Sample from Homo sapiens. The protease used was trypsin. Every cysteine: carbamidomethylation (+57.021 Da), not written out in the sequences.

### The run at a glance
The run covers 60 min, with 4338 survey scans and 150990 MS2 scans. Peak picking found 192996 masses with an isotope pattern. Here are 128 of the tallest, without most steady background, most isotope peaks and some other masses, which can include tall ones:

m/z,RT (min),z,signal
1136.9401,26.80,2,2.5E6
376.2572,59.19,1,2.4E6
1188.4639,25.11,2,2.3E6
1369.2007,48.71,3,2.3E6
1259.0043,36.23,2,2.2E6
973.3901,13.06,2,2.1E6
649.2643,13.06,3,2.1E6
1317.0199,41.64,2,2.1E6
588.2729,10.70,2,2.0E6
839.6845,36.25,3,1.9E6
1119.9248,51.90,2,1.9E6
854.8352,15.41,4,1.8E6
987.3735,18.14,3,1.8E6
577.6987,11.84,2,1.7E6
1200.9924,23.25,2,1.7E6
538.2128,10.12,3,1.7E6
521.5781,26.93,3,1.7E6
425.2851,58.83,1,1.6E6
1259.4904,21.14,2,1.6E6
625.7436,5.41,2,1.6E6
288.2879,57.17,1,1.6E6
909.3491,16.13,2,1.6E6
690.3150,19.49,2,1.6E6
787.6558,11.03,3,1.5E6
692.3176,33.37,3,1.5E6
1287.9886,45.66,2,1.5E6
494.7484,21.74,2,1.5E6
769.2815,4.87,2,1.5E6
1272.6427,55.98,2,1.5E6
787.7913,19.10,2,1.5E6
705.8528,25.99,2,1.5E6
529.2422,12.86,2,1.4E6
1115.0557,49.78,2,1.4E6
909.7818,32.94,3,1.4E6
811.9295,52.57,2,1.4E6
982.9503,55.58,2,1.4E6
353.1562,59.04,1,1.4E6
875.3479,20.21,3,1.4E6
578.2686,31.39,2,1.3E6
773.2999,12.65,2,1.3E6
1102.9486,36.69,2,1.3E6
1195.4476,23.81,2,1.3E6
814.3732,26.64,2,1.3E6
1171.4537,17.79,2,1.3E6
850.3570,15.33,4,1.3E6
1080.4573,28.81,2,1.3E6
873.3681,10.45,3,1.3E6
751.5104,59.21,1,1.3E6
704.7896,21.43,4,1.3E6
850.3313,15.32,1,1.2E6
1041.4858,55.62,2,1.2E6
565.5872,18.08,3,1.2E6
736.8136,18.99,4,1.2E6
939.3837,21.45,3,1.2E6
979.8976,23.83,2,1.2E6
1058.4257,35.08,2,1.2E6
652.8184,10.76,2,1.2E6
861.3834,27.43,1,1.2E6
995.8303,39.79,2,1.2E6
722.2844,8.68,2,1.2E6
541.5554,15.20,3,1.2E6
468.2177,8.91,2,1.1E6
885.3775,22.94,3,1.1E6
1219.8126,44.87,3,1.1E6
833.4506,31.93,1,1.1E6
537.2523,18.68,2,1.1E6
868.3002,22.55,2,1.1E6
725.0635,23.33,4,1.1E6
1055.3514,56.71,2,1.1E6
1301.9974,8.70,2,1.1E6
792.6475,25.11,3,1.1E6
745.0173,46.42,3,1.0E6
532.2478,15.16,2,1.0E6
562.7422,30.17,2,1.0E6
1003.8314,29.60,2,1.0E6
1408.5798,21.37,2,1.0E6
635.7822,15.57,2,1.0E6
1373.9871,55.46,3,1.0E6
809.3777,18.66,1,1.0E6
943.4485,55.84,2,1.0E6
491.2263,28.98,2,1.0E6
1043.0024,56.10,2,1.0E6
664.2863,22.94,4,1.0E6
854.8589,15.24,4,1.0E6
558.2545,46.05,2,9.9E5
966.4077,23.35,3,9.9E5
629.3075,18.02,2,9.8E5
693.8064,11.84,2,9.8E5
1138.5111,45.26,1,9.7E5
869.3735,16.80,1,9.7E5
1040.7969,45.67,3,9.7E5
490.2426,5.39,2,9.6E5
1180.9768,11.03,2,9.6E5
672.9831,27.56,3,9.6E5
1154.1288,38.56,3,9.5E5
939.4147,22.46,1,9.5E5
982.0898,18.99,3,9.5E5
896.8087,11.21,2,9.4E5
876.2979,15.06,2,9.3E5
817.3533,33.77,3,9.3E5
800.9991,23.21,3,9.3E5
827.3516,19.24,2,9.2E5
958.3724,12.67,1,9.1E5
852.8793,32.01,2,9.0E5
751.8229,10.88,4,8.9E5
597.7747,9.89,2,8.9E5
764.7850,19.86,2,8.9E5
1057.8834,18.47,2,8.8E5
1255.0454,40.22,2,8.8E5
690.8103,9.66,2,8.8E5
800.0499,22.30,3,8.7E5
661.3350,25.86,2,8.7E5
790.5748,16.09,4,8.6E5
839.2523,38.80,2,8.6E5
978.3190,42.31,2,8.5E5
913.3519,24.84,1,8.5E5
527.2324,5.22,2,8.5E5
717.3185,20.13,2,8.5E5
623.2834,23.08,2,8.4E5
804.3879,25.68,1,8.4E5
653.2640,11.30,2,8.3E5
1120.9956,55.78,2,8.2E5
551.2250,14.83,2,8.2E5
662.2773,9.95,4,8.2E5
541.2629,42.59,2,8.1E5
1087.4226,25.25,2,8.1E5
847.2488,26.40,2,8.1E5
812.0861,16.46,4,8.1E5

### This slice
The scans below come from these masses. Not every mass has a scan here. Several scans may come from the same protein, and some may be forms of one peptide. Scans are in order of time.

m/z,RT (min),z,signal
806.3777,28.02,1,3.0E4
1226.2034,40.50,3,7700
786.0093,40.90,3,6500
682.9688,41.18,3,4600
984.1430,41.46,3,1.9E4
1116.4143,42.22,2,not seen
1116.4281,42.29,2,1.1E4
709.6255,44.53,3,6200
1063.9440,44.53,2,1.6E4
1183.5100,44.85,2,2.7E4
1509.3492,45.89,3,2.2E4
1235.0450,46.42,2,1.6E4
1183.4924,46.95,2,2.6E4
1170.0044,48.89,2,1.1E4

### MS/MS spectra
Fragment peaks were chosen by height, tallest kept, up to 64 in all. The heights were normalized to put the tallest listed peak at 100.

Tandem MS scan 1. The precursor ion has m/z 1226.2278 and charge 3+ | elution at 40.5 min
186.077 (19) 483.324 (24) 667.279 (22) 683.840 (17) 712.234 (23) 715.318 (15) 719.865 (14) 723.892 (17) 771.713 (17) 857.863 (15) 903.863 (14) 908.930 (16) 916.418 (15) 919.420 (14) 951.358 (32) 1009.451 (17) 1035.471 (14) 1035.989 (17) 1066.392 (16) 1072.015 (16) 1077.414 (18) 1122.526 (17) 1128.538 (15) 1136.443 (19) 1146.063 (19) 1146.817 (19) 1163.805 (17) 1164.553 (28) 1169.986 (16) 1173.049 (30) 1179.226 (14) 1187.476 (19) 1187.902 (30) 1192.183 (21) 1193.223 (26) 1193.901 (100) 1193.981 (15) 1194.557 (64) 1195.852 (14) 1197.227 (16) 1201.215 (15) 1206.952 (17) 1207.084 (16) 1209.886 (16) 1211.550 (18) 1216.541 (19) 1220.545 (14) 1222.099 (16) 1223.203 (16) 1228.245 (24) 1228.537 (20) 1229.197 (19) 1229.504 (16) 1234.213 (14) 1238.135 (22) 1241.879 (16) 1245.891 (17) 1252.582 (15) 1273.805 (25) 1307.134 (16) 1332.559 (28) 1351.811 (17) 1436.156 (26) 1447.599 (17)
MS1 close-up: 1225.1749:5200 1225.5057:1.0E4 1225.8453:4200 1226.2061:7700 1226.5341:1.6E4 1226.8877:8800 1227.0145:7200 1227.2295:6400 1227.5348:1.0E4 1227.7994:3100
Peptide matches:
* KLQLGTS[+79.9663]QEGQGQTASHGELLTPVAGGPAAGCCCR - 0.45
* KLQLGT[+79.9663]SQEGQGQTASHGELLTPVAGGPAAGCCCR - 0.20
* KLQLGTSQEGQGQT[+79.9663]ASHGELLTPVAGGPAAGCCCR - 0.15
* KLQLGTSQEGQGQTAS[+79.9663]HGELLTPVAGGPAAGCCCR - 0.05
Annotation under the best match:
- y5, 712.23
- y8, 951.36
- y11, 1136.44
- y13, 1332.56
- y20++, 1035.47
- b4, 483.32
- b10, 1122.53
- b17++, 916.42
- b19++, 1009.45
- b22++, 1173.05
- b8-NH3, 919.42
- b14-H3PO4++, 719.87
- b22-NH3++, 1164.55
- prec-NH3+++, 1220.55

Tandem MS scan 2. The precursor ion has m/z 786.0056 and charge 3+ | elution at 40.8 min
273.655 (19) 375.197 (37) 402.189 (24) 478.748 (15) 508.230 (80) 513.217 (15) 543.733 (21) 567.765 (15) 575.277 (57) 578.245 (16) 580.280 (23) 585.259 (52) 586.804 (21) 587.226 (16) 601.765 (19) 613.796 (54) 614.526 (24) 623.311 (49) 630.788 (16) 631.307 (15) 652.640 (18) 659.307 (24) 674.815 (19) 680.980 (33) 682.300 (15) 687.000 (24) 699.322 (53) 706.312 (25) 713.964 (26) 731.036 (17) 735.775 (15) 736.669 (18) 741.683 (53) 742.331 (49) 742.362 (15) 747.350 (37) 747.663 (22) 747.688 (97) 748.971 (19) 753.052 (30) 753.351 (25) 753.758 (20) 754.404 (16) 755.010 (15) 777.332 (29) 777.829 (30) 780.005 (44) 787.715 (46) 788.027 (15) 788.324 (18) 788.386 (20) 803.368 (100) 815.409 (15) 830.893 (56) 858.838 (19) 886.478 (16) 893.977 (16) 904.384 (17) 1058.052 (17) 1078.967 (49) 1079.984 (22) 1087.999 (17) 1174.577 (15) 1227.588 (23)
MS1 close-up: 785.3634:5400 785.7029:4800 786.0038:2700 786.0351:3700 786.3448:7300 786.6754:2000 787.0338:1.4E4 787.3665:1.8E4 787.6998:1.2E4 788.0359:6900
Peptide matches:
* QAPPHIELSNSS[+79.9663]PDPMAEAER - 0.75
* QAPPHIELS[+79.9663]NSSPDPMAEAER - 0.10
* QAPPHIELSNS[+79.9663]SPDPMAEAER - 0.05
Annotation under the best match:
- y3, 375.20
- y5, 575.28
- y6, 706.31
- y7, 803.37
- y7++, 402.19
- y9++, 508.23
- y13++, 735.78
- y19++, 1078.97
- b8, 886.48
- b11, 1174.58
- b14++, 777.33
- y16-H2O++, 904.38
- b9-NH3++, 478.75
- prec-H3PO4+++, 753.35
- prec-H2O+++, 780.01
- b14++ 13C, 777.83

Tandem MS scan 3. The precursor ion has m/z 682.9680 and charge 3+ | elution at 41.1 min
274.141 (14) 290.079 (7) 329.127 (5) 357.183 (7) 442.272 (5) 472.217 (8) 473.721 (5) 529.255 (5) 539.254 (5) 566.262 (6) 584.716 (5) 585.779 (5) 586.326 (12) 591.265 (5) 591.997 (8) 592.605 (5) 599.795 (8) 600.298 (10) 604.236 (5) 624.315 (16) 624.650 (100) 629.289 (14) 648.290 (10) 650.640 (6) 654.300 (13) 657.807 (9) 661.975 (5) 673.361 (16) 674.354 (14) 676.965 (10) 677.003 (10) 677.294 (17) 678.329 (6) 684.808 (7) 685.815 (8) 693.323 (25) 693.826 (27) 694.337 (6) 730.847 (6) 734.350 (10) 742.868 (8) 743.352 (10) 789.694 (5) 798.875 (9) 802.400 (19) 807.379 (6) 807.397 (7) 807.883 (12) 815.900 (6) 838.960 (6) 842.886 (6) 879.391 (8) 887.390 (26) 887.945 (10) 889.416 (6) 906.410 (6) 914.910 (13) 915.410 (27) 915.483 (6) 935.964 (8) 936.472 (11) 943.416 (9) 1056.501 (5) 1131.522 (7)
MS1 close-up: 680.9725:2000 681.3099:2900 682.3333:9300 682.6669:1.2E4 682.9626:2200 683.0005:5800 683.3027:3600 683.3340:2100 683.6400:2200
Peptide matches:
* HPHDIIDDINSGAVECPAS - 0.99
Annotation:
- y3, 274.14
- b5, 600.30
- b8, 943.42
- b8++, 472.22
- b9, 1056.50
- b10++, 585.78
- b11++, 629.29
- b12++, 657.81
- b13++, 693.32
- b14++, 742.87
- b15++, 807.38
- b16++, 887.39
- b13-NH3++, 684.81
- b14-NH3++, 734.35
- b15-NH3++, 798.88
- prec-H2O+++, 676.97
- prec-NH3+++, 677.29
- int CPA, 329.13
- b13++ 13C, 693.83
- b15++ 13C, 807.88

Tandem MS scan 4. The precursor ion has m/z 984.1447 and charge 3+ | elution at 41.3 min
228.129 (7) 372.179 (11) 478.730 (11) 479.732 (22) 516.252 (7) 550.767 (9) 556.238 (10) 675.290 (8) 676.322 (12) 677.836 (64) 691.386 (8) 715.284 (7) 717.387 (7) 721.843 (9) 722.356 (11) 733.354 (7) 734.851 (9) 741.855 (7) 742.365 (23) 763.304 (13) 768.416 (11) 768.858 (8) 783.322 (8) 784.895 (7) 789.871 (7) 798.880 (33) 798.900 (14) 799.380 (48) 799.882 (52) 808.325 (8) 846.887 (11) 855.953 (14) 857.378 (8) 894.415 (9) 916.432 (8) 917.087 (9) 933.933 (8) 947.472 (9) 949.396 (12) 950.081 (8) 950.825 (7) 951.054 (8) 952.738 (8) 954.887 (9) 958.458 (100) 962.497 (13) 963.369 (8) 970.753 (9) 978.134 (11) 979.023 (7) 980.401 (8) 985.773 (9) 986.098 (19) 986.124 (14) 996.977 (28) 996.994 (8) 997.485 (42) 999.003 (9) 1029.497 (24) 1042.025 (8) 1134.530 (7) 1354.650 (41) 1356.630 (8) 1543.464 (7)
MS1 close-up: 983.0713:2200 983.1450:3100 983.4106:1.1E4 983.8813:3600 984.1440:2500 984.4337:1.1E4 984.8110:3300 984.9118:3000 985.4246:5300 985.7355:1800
Peptide matches:
* VKPPPS[+79.9663]PTTEGPSLQPDLAPEEAAGTQR - 0.45
* VKPPPSPTTEGPS[+79.9663]LQPDLAPEEAAGTQR - 0.05
Annotation under the best match:
- y9, 958.46
- y9++, 479.73
- y10, 1029.50
- y13, 1354.65
- y13++, 677.84
- y14++, 741.86
- b14++, 734.85
- b15++, 798.88
- b19++, 996.99
- y14-NH3++, 733.35
- b15-H2O++, 789.87
- b17-H3PO4++, 855.95
- prec-H2O+++, 978.13
- b15++ 13C, 799.38
- b15++ 13C2, 799.88

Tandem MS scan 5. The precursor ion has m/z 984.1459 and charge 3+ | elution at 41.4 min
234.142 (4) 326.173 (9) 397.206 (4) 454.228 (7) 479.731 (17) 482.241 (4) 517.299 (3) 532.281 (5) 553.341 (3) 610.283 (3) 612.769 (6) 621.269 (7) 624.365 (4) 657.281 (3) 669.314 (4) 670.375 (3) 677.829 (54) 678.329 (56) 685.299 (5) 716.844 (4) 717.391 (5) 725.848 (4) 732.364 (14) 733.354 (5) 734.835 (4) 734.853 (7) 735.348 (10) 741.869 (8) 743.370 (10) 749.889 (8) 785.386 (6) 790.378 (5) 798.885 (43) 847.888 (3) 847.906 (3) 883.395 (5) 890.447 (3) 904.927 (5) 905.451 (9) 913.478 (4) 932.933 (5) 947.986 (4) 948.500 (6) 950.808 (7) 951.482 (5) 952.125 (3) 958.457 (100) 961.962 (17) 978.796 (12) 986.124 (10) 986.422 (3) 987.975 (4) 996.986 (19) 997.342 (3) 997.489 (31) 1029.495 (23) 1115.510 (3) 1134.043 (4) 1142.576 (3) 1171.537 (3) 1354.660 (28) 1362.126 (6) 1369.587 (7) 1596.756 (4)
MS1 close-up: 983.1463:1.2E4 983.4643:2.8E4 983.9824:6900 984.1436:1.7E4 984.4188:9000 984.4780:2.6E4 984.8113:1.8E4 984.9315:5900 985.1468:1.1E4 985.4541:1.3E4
Peptide matches:
* VKPPPS[+79.9663]PTTEGPSLQPDLAPEEAAGTQR - 0.70
* VKPPPSPTT[+79.9663]EGPSLQPDLAPEEAAGTQR - 0.10
* VKPPPSPT[+79.9663]TEGPSLQPDLAPEEAAGTQR - 0.05
Annotation under the best match:
- y5, 532.28
- y7, 732.36
- y9, 958.46
- y9++, 479.73
- y10, 1029.50
- y11, 1142.58
- y13, 1354.66
- y13++, 677.83
- y14++, 741.87
- y17++, 890.45
- y26++, 1362.13
- b11, 1171.54
- b14++, 734.85
- b15, 1596.76
- b15++, 798.89
- b17++, 904.93
- b19++, 996.99
- y14-NH3++, 733.35
- b14-H2O++, 725.85
- b15-H3PO4++, 749.89
- b15-NH3++, 790.38
- b19-H3PO4++, 947.99
- b19-H2O++, 987.98
- prec-H3PO4+++, 951.48
- int PDL, 326.17
- int PDLA, 397.21
- int LQPD, 454.23
- y13++ 13C, 678.33
- b14++ 13C, 735.35
- b19++ 13C, 997.49

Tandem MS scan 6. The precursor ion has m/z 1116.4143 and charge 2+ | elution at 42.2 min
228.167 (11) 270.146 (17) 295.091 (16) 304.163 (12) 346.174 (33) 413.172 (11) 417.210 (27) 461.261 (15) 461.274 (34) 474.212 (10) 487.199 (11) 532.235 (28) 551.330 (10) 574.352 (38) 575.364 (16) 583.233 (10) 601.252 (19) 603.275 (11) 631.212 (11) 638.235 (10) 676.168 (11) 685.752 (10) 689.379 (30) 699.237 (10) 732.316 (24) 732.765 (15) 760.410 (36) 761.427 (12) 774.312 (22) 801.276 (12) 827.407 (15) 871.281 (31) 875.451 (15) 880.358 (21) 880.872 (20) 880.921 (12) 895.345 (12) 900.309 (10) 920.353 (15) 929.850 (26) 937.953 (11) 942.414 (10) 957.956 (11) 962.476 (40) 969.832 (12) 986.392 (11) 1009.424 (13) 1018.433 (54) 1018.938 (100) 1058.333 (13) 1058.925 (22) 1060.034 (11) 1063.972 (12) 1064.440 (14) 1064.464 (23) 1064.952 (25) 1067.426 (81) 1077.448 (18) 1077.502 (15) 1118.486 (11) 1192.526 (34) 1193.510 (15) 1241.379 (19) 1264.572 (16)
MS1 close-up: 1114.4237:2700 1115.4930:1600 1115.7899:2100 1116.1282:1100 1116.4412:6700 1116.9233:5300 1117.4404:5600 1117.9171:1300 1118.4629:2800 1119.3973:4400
Peptide matches:
* YLS[+79.9663]ADS[+79.9663]GDADDSDADLGSAVK - 0.99
Annotation:
- y5, 461.27
- y6, 574.35
- y7, 689.38
- y8, 760.41
- y9, 875.45
- y10, 962.48
- y11, 1077.50
- y12, 1192.53
- y2-H2O, 228.17
- y19-NH3++, 969.83
- b3-H3PO4, 346.17
- b4-H3PO4, 417.21
- b5-H3PO4, 532.24
- b6-H3PO4, 699.24
- b8-H3PO4, 871.28
- prec-H3PO4++, 1067.43

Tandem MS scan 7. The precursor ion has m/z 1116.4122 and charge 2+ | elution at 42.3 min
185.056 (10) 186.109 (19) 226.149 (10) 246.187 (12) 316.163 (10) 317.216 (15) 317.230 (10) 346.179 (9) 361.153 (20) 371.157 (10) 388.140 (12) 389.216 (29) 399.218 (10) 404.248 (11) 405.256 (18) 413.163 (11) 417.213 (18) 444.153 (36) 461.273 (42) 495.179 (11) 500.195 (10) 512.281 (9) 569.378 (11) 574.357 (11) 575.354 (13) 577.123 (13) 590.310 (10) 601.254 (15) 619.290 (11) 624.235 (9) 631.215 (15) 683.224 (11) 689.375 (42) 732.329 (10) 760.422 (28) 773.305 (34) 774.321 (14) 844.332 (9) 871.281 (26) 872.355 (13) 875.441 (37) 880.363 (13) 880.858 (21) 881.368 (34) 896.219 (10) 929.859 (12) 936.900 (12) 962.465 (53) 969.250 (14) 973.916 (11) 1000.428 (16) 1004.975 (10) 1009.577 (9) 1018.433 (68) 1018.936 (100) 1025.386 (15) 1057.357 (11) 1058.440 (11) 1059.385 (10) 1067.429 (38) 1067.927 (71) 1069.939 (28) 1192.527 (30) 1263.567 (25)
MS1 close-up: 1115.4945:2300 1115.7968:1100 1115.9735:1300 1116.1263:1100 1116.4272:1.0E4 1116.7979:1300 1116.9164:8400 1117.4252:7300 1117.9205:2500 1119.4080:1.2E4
The same precursor as scan 6 and at about the same time. Recurring here: scan 6's y5, y6, y7, y8, y9, y10 and y12.
Peptide matches:
* YLS[+79.9663]ADS[+79.9663]GDADDSDADLGSAVK - 0.95
Annotation:
- y3, 317.22
- y4, 404.25
- y5, 461.27
- y6, 574.36
- y7, 689.38
- y8, 760.42
- y9, 875.44
- y10, 962.47
- y12, 1192.53
- y13, 1263.57
- b3, 444.15
- b8, 969.25
- b3-H3PO4, 346.18
- b4-H3PO4, 417.21
- b8-H3PO4, 871.28
- b10-H3PO4, 1057.36
- prec-H3PO4++, 1067.43
- prec-H3PO4++ 13C, 1067.93

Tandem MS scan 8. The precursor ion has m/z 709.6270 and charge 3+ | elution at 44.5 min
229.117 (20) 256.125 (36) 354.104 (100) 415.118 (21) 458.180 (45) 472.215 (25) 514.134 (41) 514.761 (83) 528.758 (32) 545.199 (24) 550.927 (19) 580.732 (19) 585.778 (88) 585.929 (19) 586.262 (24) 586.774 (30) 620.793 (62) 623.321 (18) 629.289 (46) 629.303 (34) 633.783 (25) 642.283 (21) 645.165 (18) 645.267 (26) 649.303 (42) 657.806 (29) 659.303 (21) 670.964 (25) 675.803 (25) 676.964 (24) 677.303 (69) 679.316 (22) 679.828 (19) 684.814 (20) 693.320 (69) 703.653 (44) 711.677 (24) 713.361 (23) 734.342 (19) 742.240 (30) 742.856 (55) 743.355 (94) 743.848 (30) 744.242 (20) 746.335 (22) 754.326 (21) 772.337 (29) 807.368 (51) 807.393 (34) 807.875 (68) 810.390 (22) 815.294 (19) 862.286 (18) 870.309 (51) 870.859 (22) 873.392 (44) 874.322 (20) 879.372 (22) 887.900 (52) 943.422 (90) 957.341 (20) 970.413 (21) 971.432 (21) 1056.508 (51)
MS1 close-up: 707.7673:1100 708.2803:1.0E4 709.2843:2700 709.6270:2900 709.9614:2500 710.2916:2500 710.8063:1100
Relative to scan 3, the neutral mass is about 79.98 Da heavier. Recurring here: scan 3's b8++, b9, b10++, b11++, b12++, b13++, b14++ and b15++.
Peptide matches:
* HPHDIIDDINSGAVECPAS[+79.9663] - 0.99
Annotation:
- y3, 354.10
- y4, 514.13
- y6, 742.24
- y8, 870.31
- y9, 957.34
- b6, 713.36
- b8, 943.42
- b8++, 472.22
- b9, 1056.51
- b9++, 528.76
- b10++, 585.78
- b11++, 629.30
- b12++, 657.81
- b13++, 693.32
- b14++, 742.86
- b15++, 807.39
- b18++, 971.43
- y3-H3PO4, 256.13
- y5-H3PO4, 545.20
- y8-H3PO4, 772.34
- b7-H2O, 810.39
- b12-NH3++, 649.30
- b13-NH3++, 684.81
- b14-NH3++, 734.34
- prec-H3PO4+++, 676.96
- int DI, 229.12
- b14++ 13C, 743.36

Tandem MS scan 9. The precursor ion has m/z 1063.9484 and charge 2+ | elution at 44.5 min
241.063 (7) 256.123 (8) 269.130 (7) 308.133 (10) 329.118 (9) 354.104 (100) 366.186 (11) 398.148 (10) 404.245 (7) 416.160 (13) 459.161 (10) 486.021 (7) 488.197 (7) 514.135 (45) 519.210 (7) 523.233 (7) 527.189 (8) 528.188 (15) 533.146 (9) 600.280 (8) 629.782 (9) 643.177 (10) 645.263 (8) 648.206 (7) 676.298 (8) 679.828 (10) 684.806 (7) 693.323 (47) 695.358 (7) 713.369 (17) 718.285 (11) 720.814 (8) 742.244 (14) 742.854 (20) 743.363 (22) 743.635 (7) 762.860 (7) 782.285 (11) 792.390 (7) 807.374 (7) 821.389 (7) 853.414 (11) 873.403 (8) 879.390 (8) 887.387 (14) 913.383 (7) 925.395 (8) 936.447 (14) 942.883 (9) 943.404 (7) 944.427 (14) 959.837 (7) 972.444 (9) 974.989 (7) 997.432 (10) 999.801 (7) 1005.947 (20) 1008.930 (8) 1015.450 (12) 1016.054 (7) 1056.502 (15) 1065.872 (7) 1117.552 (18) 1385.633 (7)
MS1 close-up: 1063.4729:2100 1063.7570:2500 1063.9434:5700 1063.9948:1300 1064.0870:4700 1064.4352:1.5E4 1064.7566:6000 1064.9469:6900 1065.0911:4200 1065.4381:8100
The same neutral mass as scan 8, at another charge and at about the same time. Shared peaks include scan 8's b6, b9, b13++, b14++, b15++, y3, y4 and y6.
Peptide matches:
* HPHDIIDDINSGAVECPAS[+79.9663] - 0.90
Annotation:
- y3, 354.10
- y4, 514.14
- y5, 643.18
- y6, 742.24
- b5, 600.28
- b6, 713.37
- b9, 1056.50
- b13, 1385.63
- b13++, 693.32
- b14++, 742.85
- b15++, 807.37
- b16++, 887.39
- y4-H3PO4, 416.16
- b6-H2O, 695.36
- b13-NH3++, 684.81

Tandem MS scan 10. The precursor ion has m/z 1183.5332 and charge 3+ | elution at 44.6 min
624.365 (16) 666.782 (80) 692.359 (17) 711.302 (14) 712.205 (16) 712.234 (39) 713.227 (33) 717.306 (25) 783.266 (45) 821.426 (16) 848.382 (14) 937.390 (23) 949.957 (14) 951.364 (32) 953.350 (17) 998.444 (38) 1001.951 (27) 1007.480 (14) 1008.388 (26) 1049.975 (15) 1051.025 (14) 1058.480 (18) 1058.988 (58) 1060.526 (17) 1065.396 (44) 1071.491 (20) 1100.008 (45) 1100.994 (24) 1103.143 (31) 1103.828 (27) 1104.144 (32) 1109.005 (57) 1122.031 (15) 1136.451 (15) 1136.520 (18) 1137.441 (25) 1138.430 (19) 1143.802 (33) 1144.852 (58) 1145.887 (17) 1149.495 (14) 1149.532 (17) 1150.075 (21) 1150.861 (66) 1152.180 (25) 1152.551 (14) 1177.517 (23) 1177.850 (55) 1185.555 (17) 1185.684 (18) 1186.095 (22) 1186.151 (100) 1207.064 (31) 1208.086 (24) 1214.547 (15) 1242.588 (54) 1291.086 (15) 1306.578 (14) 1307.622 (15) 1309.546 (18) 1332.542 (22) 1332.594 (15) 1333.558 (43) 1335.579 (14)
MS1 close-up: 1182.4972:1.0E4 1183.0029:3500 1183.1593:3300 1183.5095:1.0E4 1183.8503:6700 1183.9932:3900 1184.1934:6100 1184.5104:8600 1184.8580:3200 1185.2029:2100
Peptide matches:
* LQLGTS[+79.9663]QEGQGQTASHGELLTPVAGGPAAGCCCR - 0.60
* LQLGT[+79.9663]SQEGQGQTASHGELLTPVAGGPAAGCCCR - 0.20
* LQLGTSQEGQGQTAS[+79.9663]HGELLTPVAGGPAAGCCCR - 0.05
Annotation under the best match:
- y5, 712.23
- y6, 783.27
- y8, 951.36
- y9, 1008.39
- y10, 1065.40
- y11, 1136.45
- y13, 1332.54
- y13++, 666.78
- y14++, 717.31
- y23++, 1185.56
- y26++, 1306.58
- y32+++, 1103.14
- b8, 937.39
- b19++, 1001.95
- b20++, 1058.48
- b21++, 1109.01
- b23++, 1207.06
- b24++, 1242.59
- b20-NH3++, 1049.98
- b21-H2O++, 1100.01
- b26-NH3++, 1291.09
- prec-H3PO4+++, 1150.86
- prec-H2O+++, 1177.52
- prec-NH3+++, 1177.85

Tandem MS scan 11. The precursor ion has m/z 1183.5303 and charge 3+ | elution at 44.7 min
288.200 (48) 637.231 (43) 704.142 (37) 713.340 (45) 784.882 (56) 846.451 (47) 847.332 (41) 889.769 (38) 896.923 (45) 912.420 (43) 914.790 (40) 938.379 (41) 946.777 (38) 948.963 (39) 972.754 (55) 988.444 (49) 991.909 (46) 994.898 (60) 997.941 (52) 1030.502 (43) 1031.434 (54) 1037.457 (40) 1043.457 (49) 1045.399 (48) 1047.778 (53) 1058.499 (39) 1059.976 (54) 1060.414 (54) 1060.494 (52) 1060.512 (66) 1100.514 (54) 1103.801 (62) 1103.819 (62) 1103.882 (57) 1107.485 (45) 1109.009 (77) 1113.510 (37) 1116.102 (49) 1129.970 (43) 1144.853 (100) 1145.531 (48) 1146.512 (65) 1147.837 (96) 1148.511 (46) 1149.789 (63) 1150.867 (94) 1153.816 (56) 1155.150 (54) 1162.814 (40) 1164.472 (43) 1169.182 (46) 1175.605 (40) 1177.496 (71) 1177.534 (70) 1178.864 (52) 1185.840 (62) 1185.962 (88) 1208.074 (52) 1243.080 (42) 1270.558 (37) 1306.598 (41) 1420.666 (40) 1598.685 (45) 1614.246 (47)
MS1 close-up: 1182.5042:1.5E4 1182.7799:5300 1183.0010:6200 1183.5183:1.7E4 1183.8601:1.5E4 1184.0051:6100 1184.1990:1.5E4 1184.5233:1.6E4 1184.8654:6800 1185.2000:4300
Peptide matches:
* LQLGTS[+79.9663]QEGQGQTASHGELLTPVAGGPAAGCCCR - 0.25
* LQLGT[+79.9663]SQEGQGQTASHGELLTPVAGGPAAGCCCR - 0.10
* LQLGTSQEGQGQTASHGELLT[+79.9663]PVAGGPAAGCCCR - 0.10
* LQLGTSQEGQGQTAS[+79.9663]HGELLTPVAGGPAAGCCCR - 0.05
Annotation under the best match:
- y26++, 1306.60
- b20++, 1058.50
- b21++, 1109.01
- b21-NH3++, 1100.51
- b22-H2O++, 1148.51
- b32-H2O++, 1598.69
- prec-H3PO4+++, 1150.87
- prec-H2O+++, 1177.53

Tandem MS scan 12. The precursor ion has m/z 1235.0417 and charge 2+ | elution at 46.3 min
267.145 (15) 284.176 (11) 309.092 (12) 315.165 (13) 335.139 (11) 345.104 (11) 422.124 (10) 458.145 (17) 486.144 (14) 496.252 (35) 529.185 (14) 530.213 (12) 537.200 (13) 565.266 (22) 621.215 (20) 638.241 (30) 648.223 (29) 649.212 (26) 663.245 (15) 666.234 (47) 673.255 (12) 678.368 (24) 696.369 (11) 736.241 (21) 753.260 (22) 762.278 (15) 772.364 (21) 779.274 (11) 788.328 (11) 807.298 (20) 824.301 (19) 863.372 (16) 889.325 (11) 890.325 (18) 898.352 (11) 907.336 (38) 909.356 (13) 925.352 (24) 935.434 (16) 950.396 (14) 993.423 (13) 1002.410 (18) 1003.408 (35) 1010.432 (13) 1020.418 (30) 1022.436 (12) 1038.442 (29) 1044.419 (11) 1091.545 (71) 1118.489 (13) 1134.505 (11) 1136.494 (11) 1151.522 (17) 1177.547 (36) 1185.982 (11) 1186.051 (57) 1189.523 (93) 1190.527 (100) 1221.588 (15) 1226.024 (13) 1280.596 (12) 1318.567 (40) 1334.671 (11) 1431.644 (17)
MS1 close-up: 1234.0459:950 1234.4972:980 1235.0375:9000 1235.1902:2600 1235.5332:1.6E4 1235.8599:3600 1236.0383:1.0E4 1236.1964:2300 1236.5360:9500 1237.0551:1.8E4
Peptide matches:
* SEGDNYSATLLEPAASSLS[+79.9663]PDHK - 0.95
Annotation:
- y2, 284.18
- y4, 496.25
- y5, 663.25
- y7, 863.37
- y8, 950.40
- y11, 1189.52
- y12, 1318.57
- y13, 1431.64
- b6, 666.23
- b7, 753.26
- b8, 824.30
- b9, 925.35
- b10, 1038.44
- b11, 1151.52
- y2-NH3, 267.15
- y5-H3PO4, 565.27
- y6-H3PO4, 678.37
- y9-H2O, 1003.41
- y11-H3PO4, 1091.55
- y21-NH3++, 1118.49
- b5-NH3, 486.14
- b6-H2O, 648.22
- b6-NH3, 649.21
- b7-NH3, 736.24
- b9-H2O, 907.34
- b10-H2O, 1020.42
- b11-NH3, 1134.51
- a6, 638.24
- prec-H3PO4++, 1186.05
- prec-H2O++, 1226.02
- y11 13C, 1190.53

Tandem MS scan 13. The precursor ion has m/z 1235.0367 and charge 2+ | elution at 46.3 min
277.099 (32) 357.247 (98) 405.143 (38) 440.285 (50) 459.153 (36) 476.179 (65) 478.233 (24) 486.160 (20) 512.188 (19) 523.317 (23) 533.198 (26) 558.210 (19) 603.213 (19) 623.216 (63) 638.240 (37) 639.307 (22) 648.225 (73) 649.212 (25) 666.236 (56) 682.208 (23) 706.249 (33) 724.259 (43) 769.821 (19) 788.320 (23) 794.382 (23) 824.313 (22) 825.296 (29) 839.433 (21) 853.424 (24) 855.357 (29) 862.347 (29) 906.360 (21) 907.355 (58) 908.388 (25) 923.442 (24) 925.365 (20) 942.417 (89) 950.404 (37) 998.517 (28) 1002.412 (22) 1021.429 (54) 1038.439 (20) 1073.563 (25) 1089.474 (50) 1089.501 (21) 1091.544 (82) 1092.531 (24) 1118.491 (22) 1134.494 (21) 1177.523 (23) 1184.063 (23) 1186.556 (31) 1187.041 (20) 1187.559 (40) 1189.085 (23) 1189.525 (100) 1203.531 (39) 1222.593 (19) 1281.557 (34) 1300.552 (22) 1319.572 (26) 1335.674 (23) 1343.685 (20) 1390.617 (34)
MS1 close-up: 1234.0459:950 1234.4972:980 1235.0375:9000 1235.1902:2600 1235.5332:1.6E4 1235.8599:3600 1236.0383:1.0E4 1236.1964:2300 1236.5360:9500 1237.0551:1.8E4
Same precursor as scan 12 and at about the same time. Shared peaks include scan 12's b6, b8, b9, b10, y8 and y11.
Peptide matches:
* SEGDNYSATLLEPAASSLS[+79.9663]PDHK - 0.85
* SEGDNYSATLLEPAASS[+79.9663]LSPDHK - 0.05
Annotation under the best match:
- y8, 950.40
- y9, 1021.43
- y11, 1189.53
- b6, 666.24
- b8, 824.31
- b9, 925.37
- b10, 1038.44
- y4-H2O, 478.23
- y9-H3PO4, 923.44
- y11-H3PO4, 1091.54
- y12-H2O, 1300.55
- y20-H2O++, 1089.50
- y21-NH3++, 1118.49
- b6-H2O, 648.23
- b6-NH3, 649.21
- b9-H2O, 907.36
- b11-NH3, 1134.49
- a6, 638.24

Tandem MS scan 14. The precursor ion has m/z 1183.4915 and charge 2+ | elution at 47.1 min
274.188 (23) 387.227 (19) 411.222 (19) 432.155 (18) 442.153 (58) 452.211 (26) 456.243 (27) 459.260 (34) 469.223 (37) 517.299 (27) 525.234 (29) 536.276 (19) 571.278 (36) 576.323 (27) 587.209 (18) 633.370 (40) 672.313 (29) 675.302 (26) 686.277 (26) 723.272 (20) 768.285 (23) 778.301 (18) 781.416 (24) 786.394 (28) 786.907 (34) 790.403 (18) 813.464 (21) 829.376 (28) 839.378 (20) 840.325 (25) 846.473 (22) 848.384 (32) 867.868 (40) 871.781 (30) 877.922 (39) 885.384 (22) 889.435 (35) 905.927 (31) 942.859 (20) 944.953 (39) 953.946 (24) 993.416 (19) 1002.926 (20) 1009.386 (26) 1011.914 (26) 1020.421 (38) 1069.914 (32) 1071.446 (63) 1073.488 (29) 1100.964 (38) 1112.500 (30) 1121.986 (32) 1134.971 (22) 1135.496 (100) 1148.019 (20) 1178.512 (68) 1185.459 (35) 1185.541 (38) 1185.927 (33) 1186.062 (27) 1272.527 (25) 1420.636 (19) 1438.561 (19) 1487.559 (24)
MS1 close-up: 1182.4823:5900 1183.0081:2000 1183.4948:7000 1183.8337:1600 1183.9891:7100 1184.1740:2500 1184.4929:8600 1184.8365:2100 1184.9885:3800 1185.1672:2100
Peptide matches:
* DNLLDTYSADQGDS[+79.9663]SEGGTLAR as its M+1 isotope - 0.30
Annotation:
- y5, 517.30
- y8, 790.40
- y19++, 1011.91
- b4, 456.24
- b5, 571.28
- b6, 672.31
- y19-H2O++, 1002.93

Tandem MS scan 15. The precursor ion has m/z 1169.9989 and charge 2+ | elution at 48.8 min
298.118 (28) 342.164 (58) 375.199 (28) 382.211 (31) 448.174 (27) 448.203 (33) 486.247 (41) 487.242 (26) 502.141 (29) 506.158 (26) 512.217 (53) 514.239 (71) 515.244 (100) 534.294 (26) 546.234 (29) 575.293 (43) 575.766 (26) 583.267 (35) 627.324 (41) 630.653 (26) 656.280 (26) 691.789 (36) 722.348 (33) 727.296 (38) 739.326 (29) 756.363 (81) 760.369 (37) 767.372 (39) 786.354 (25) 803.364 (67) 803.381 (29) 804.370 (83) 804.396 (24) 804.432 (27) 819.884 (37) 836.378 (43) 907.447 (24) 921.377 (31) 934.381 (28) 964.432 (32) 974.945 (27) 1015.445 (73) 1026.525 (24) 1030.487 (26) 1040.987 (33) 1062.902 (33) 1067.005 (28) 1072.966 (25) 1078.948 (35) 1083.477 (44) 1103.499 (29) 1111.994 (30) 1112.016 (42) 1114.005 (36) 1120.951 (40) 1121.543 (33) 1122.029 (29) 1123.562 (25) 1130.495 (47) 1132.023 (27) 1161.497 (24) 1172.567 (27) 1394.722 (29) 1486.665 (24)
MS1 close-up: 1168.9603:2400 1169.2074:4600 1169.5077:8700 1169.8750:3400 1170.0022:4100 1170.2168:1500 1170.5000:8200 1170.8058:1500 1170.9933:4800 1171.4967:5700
Peptide matches:
* [-17.0265]-QAPPHIELSNSS[+79.9663]PDPMAEAER - 0.70
* [-17.0265]-QAPPHIELS[+79.9663]NSSPDPMAEAER - 0.10
* [-17.0265]-QAPPHIELSNS[+79.9663]SPDPMAEAER - 0.10
Annotation under the best match:
- y3, 375.20
- y7, 803.36
- y9, 1015.45
- b5, 514.24
- b6, 627.32
- b7, 756.36
- b7-NH3, 739.33
- a5, 486.25
- prec-NH3++, 1161.50

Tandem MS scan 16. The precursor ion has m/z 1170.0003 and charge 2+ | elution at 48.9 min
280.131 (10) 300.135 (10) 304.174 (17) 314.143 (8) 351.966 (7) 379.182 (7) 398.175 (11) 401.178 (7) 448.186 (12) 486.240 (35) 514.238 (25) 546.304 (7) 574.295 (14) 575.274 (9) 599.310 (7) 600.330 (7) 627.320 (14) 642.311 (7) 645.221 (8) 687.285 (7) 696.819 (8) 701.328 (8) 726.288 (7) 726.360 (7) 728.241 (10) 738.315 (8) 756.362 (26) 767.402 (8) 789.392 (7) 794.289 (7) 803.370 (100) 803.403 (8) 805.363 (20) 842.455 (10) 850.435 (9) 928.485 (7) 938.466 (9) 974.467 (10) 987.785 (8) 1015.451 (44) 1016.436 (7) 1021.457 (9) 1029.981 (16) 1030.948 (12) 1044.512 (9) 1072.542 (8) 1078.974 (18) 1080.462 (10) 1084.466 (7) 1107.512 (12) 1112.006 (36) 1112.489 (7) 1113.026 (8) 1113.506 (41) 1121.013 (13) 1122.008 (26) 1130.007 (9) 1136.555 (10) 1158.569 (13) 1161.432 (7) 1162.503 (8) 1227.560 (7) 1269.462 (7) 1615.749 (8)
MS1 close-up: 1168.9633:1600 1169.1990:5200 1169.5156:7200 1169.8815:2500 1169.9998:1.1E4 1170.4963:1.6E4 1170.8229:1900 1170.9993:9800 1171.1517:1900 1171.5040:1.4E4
Peptide matches:
* [-17.0265]-QAPPHIELSNSS[+79.9663]PDPMAEAER - 0.90
Annotation:
- y5, 575.27
- y7, 803.37
- y9, 1015.45
- y11, 1269.46
- y19++, 1078.97
- b3, 280.13
- b5, 514.24
- b6, 627.32
- b7, 756.36
- y10-H3PO4, 1084.47
- y19-H3PO4++, 1029.98
- b9-H2O, 938.47
- a5, 486.24
- prec-H3PO4++, 1121.01
- int PMA, 300.14
- int PPHIE, 574.30

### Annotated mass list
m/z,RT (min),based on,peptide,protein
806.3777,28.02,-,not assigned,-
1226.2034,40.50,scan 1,KLQLGTS[+79.9663]QEGQGQTASHGELLTPVAGGPAAGCCCR (site uncertain),CAMK1
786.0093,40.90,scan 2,QAPPHIELSNSS[+79.9663]PDPMAEAER (site uncertain),PALM2AKAP2
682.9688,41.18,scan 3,HPHDIIDDINSGAVECPAS,RPL12
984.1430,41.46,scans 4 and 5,VKPPPS[+79.9663]PTTEGPSLQPDLAPEEAAGTQR (site uncertain),PALM2AKAP2
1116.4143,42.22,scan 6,YLS[+79.9663]ADS[+79.9663]GDADDSDADLGSAVK,TTF1
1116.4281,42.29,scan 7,YLS[+79.9663]ADS[+79.9663]GDADDSDADLGSAVK,TTF1
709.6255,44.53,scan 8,HPHDIIDDINSGAVECPAS[+79.9663],RPL12
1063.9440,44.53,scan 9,HPHDIIDDINSGAVECPAS[+79.9663],RPL12
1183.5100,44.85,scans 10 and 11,LQLGTS[+79.9663]QEGQGQTASHGELLTPVAGGPAAGCCCR (site uncertain),CAMK1
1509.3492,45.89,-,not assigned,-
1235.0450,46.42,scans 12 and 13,SEGDNYSATLLEPAASSLS[+79.9663]PDHK,PALM2AKAP2
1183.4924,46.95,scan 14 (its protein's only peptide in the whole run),DNLLDTYSADQGDS[+79.9663]SEGGTLAR as its M+1 isotope (only a guess),"QSOX2, if the peptide is right (rests on one peptide)"
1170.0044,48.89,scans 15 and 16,[-17.0265]-QAPPHIELSNSS[+79.9663]PDPMAEAER,PALM2AKAP2

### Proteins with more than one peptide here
- Scans 1 and 10: 2 peptides of Calcium/calmodulin-dependent protein kinase type 1 (CAMK1, Q14012). These scans cover residues 318-352 of its 370 residues. Scan 11 may belong here too.
- Scans 2, 5, 12, 13, 15 and 16: 3 peptides of PALM2-AKAP2 fusion protein (PALM2AKAP2, Q9Y2D5). These scans cover residues 208-230, 341-361 and 1004-1031 of its 1103 residues. Scan 4 may belong here too.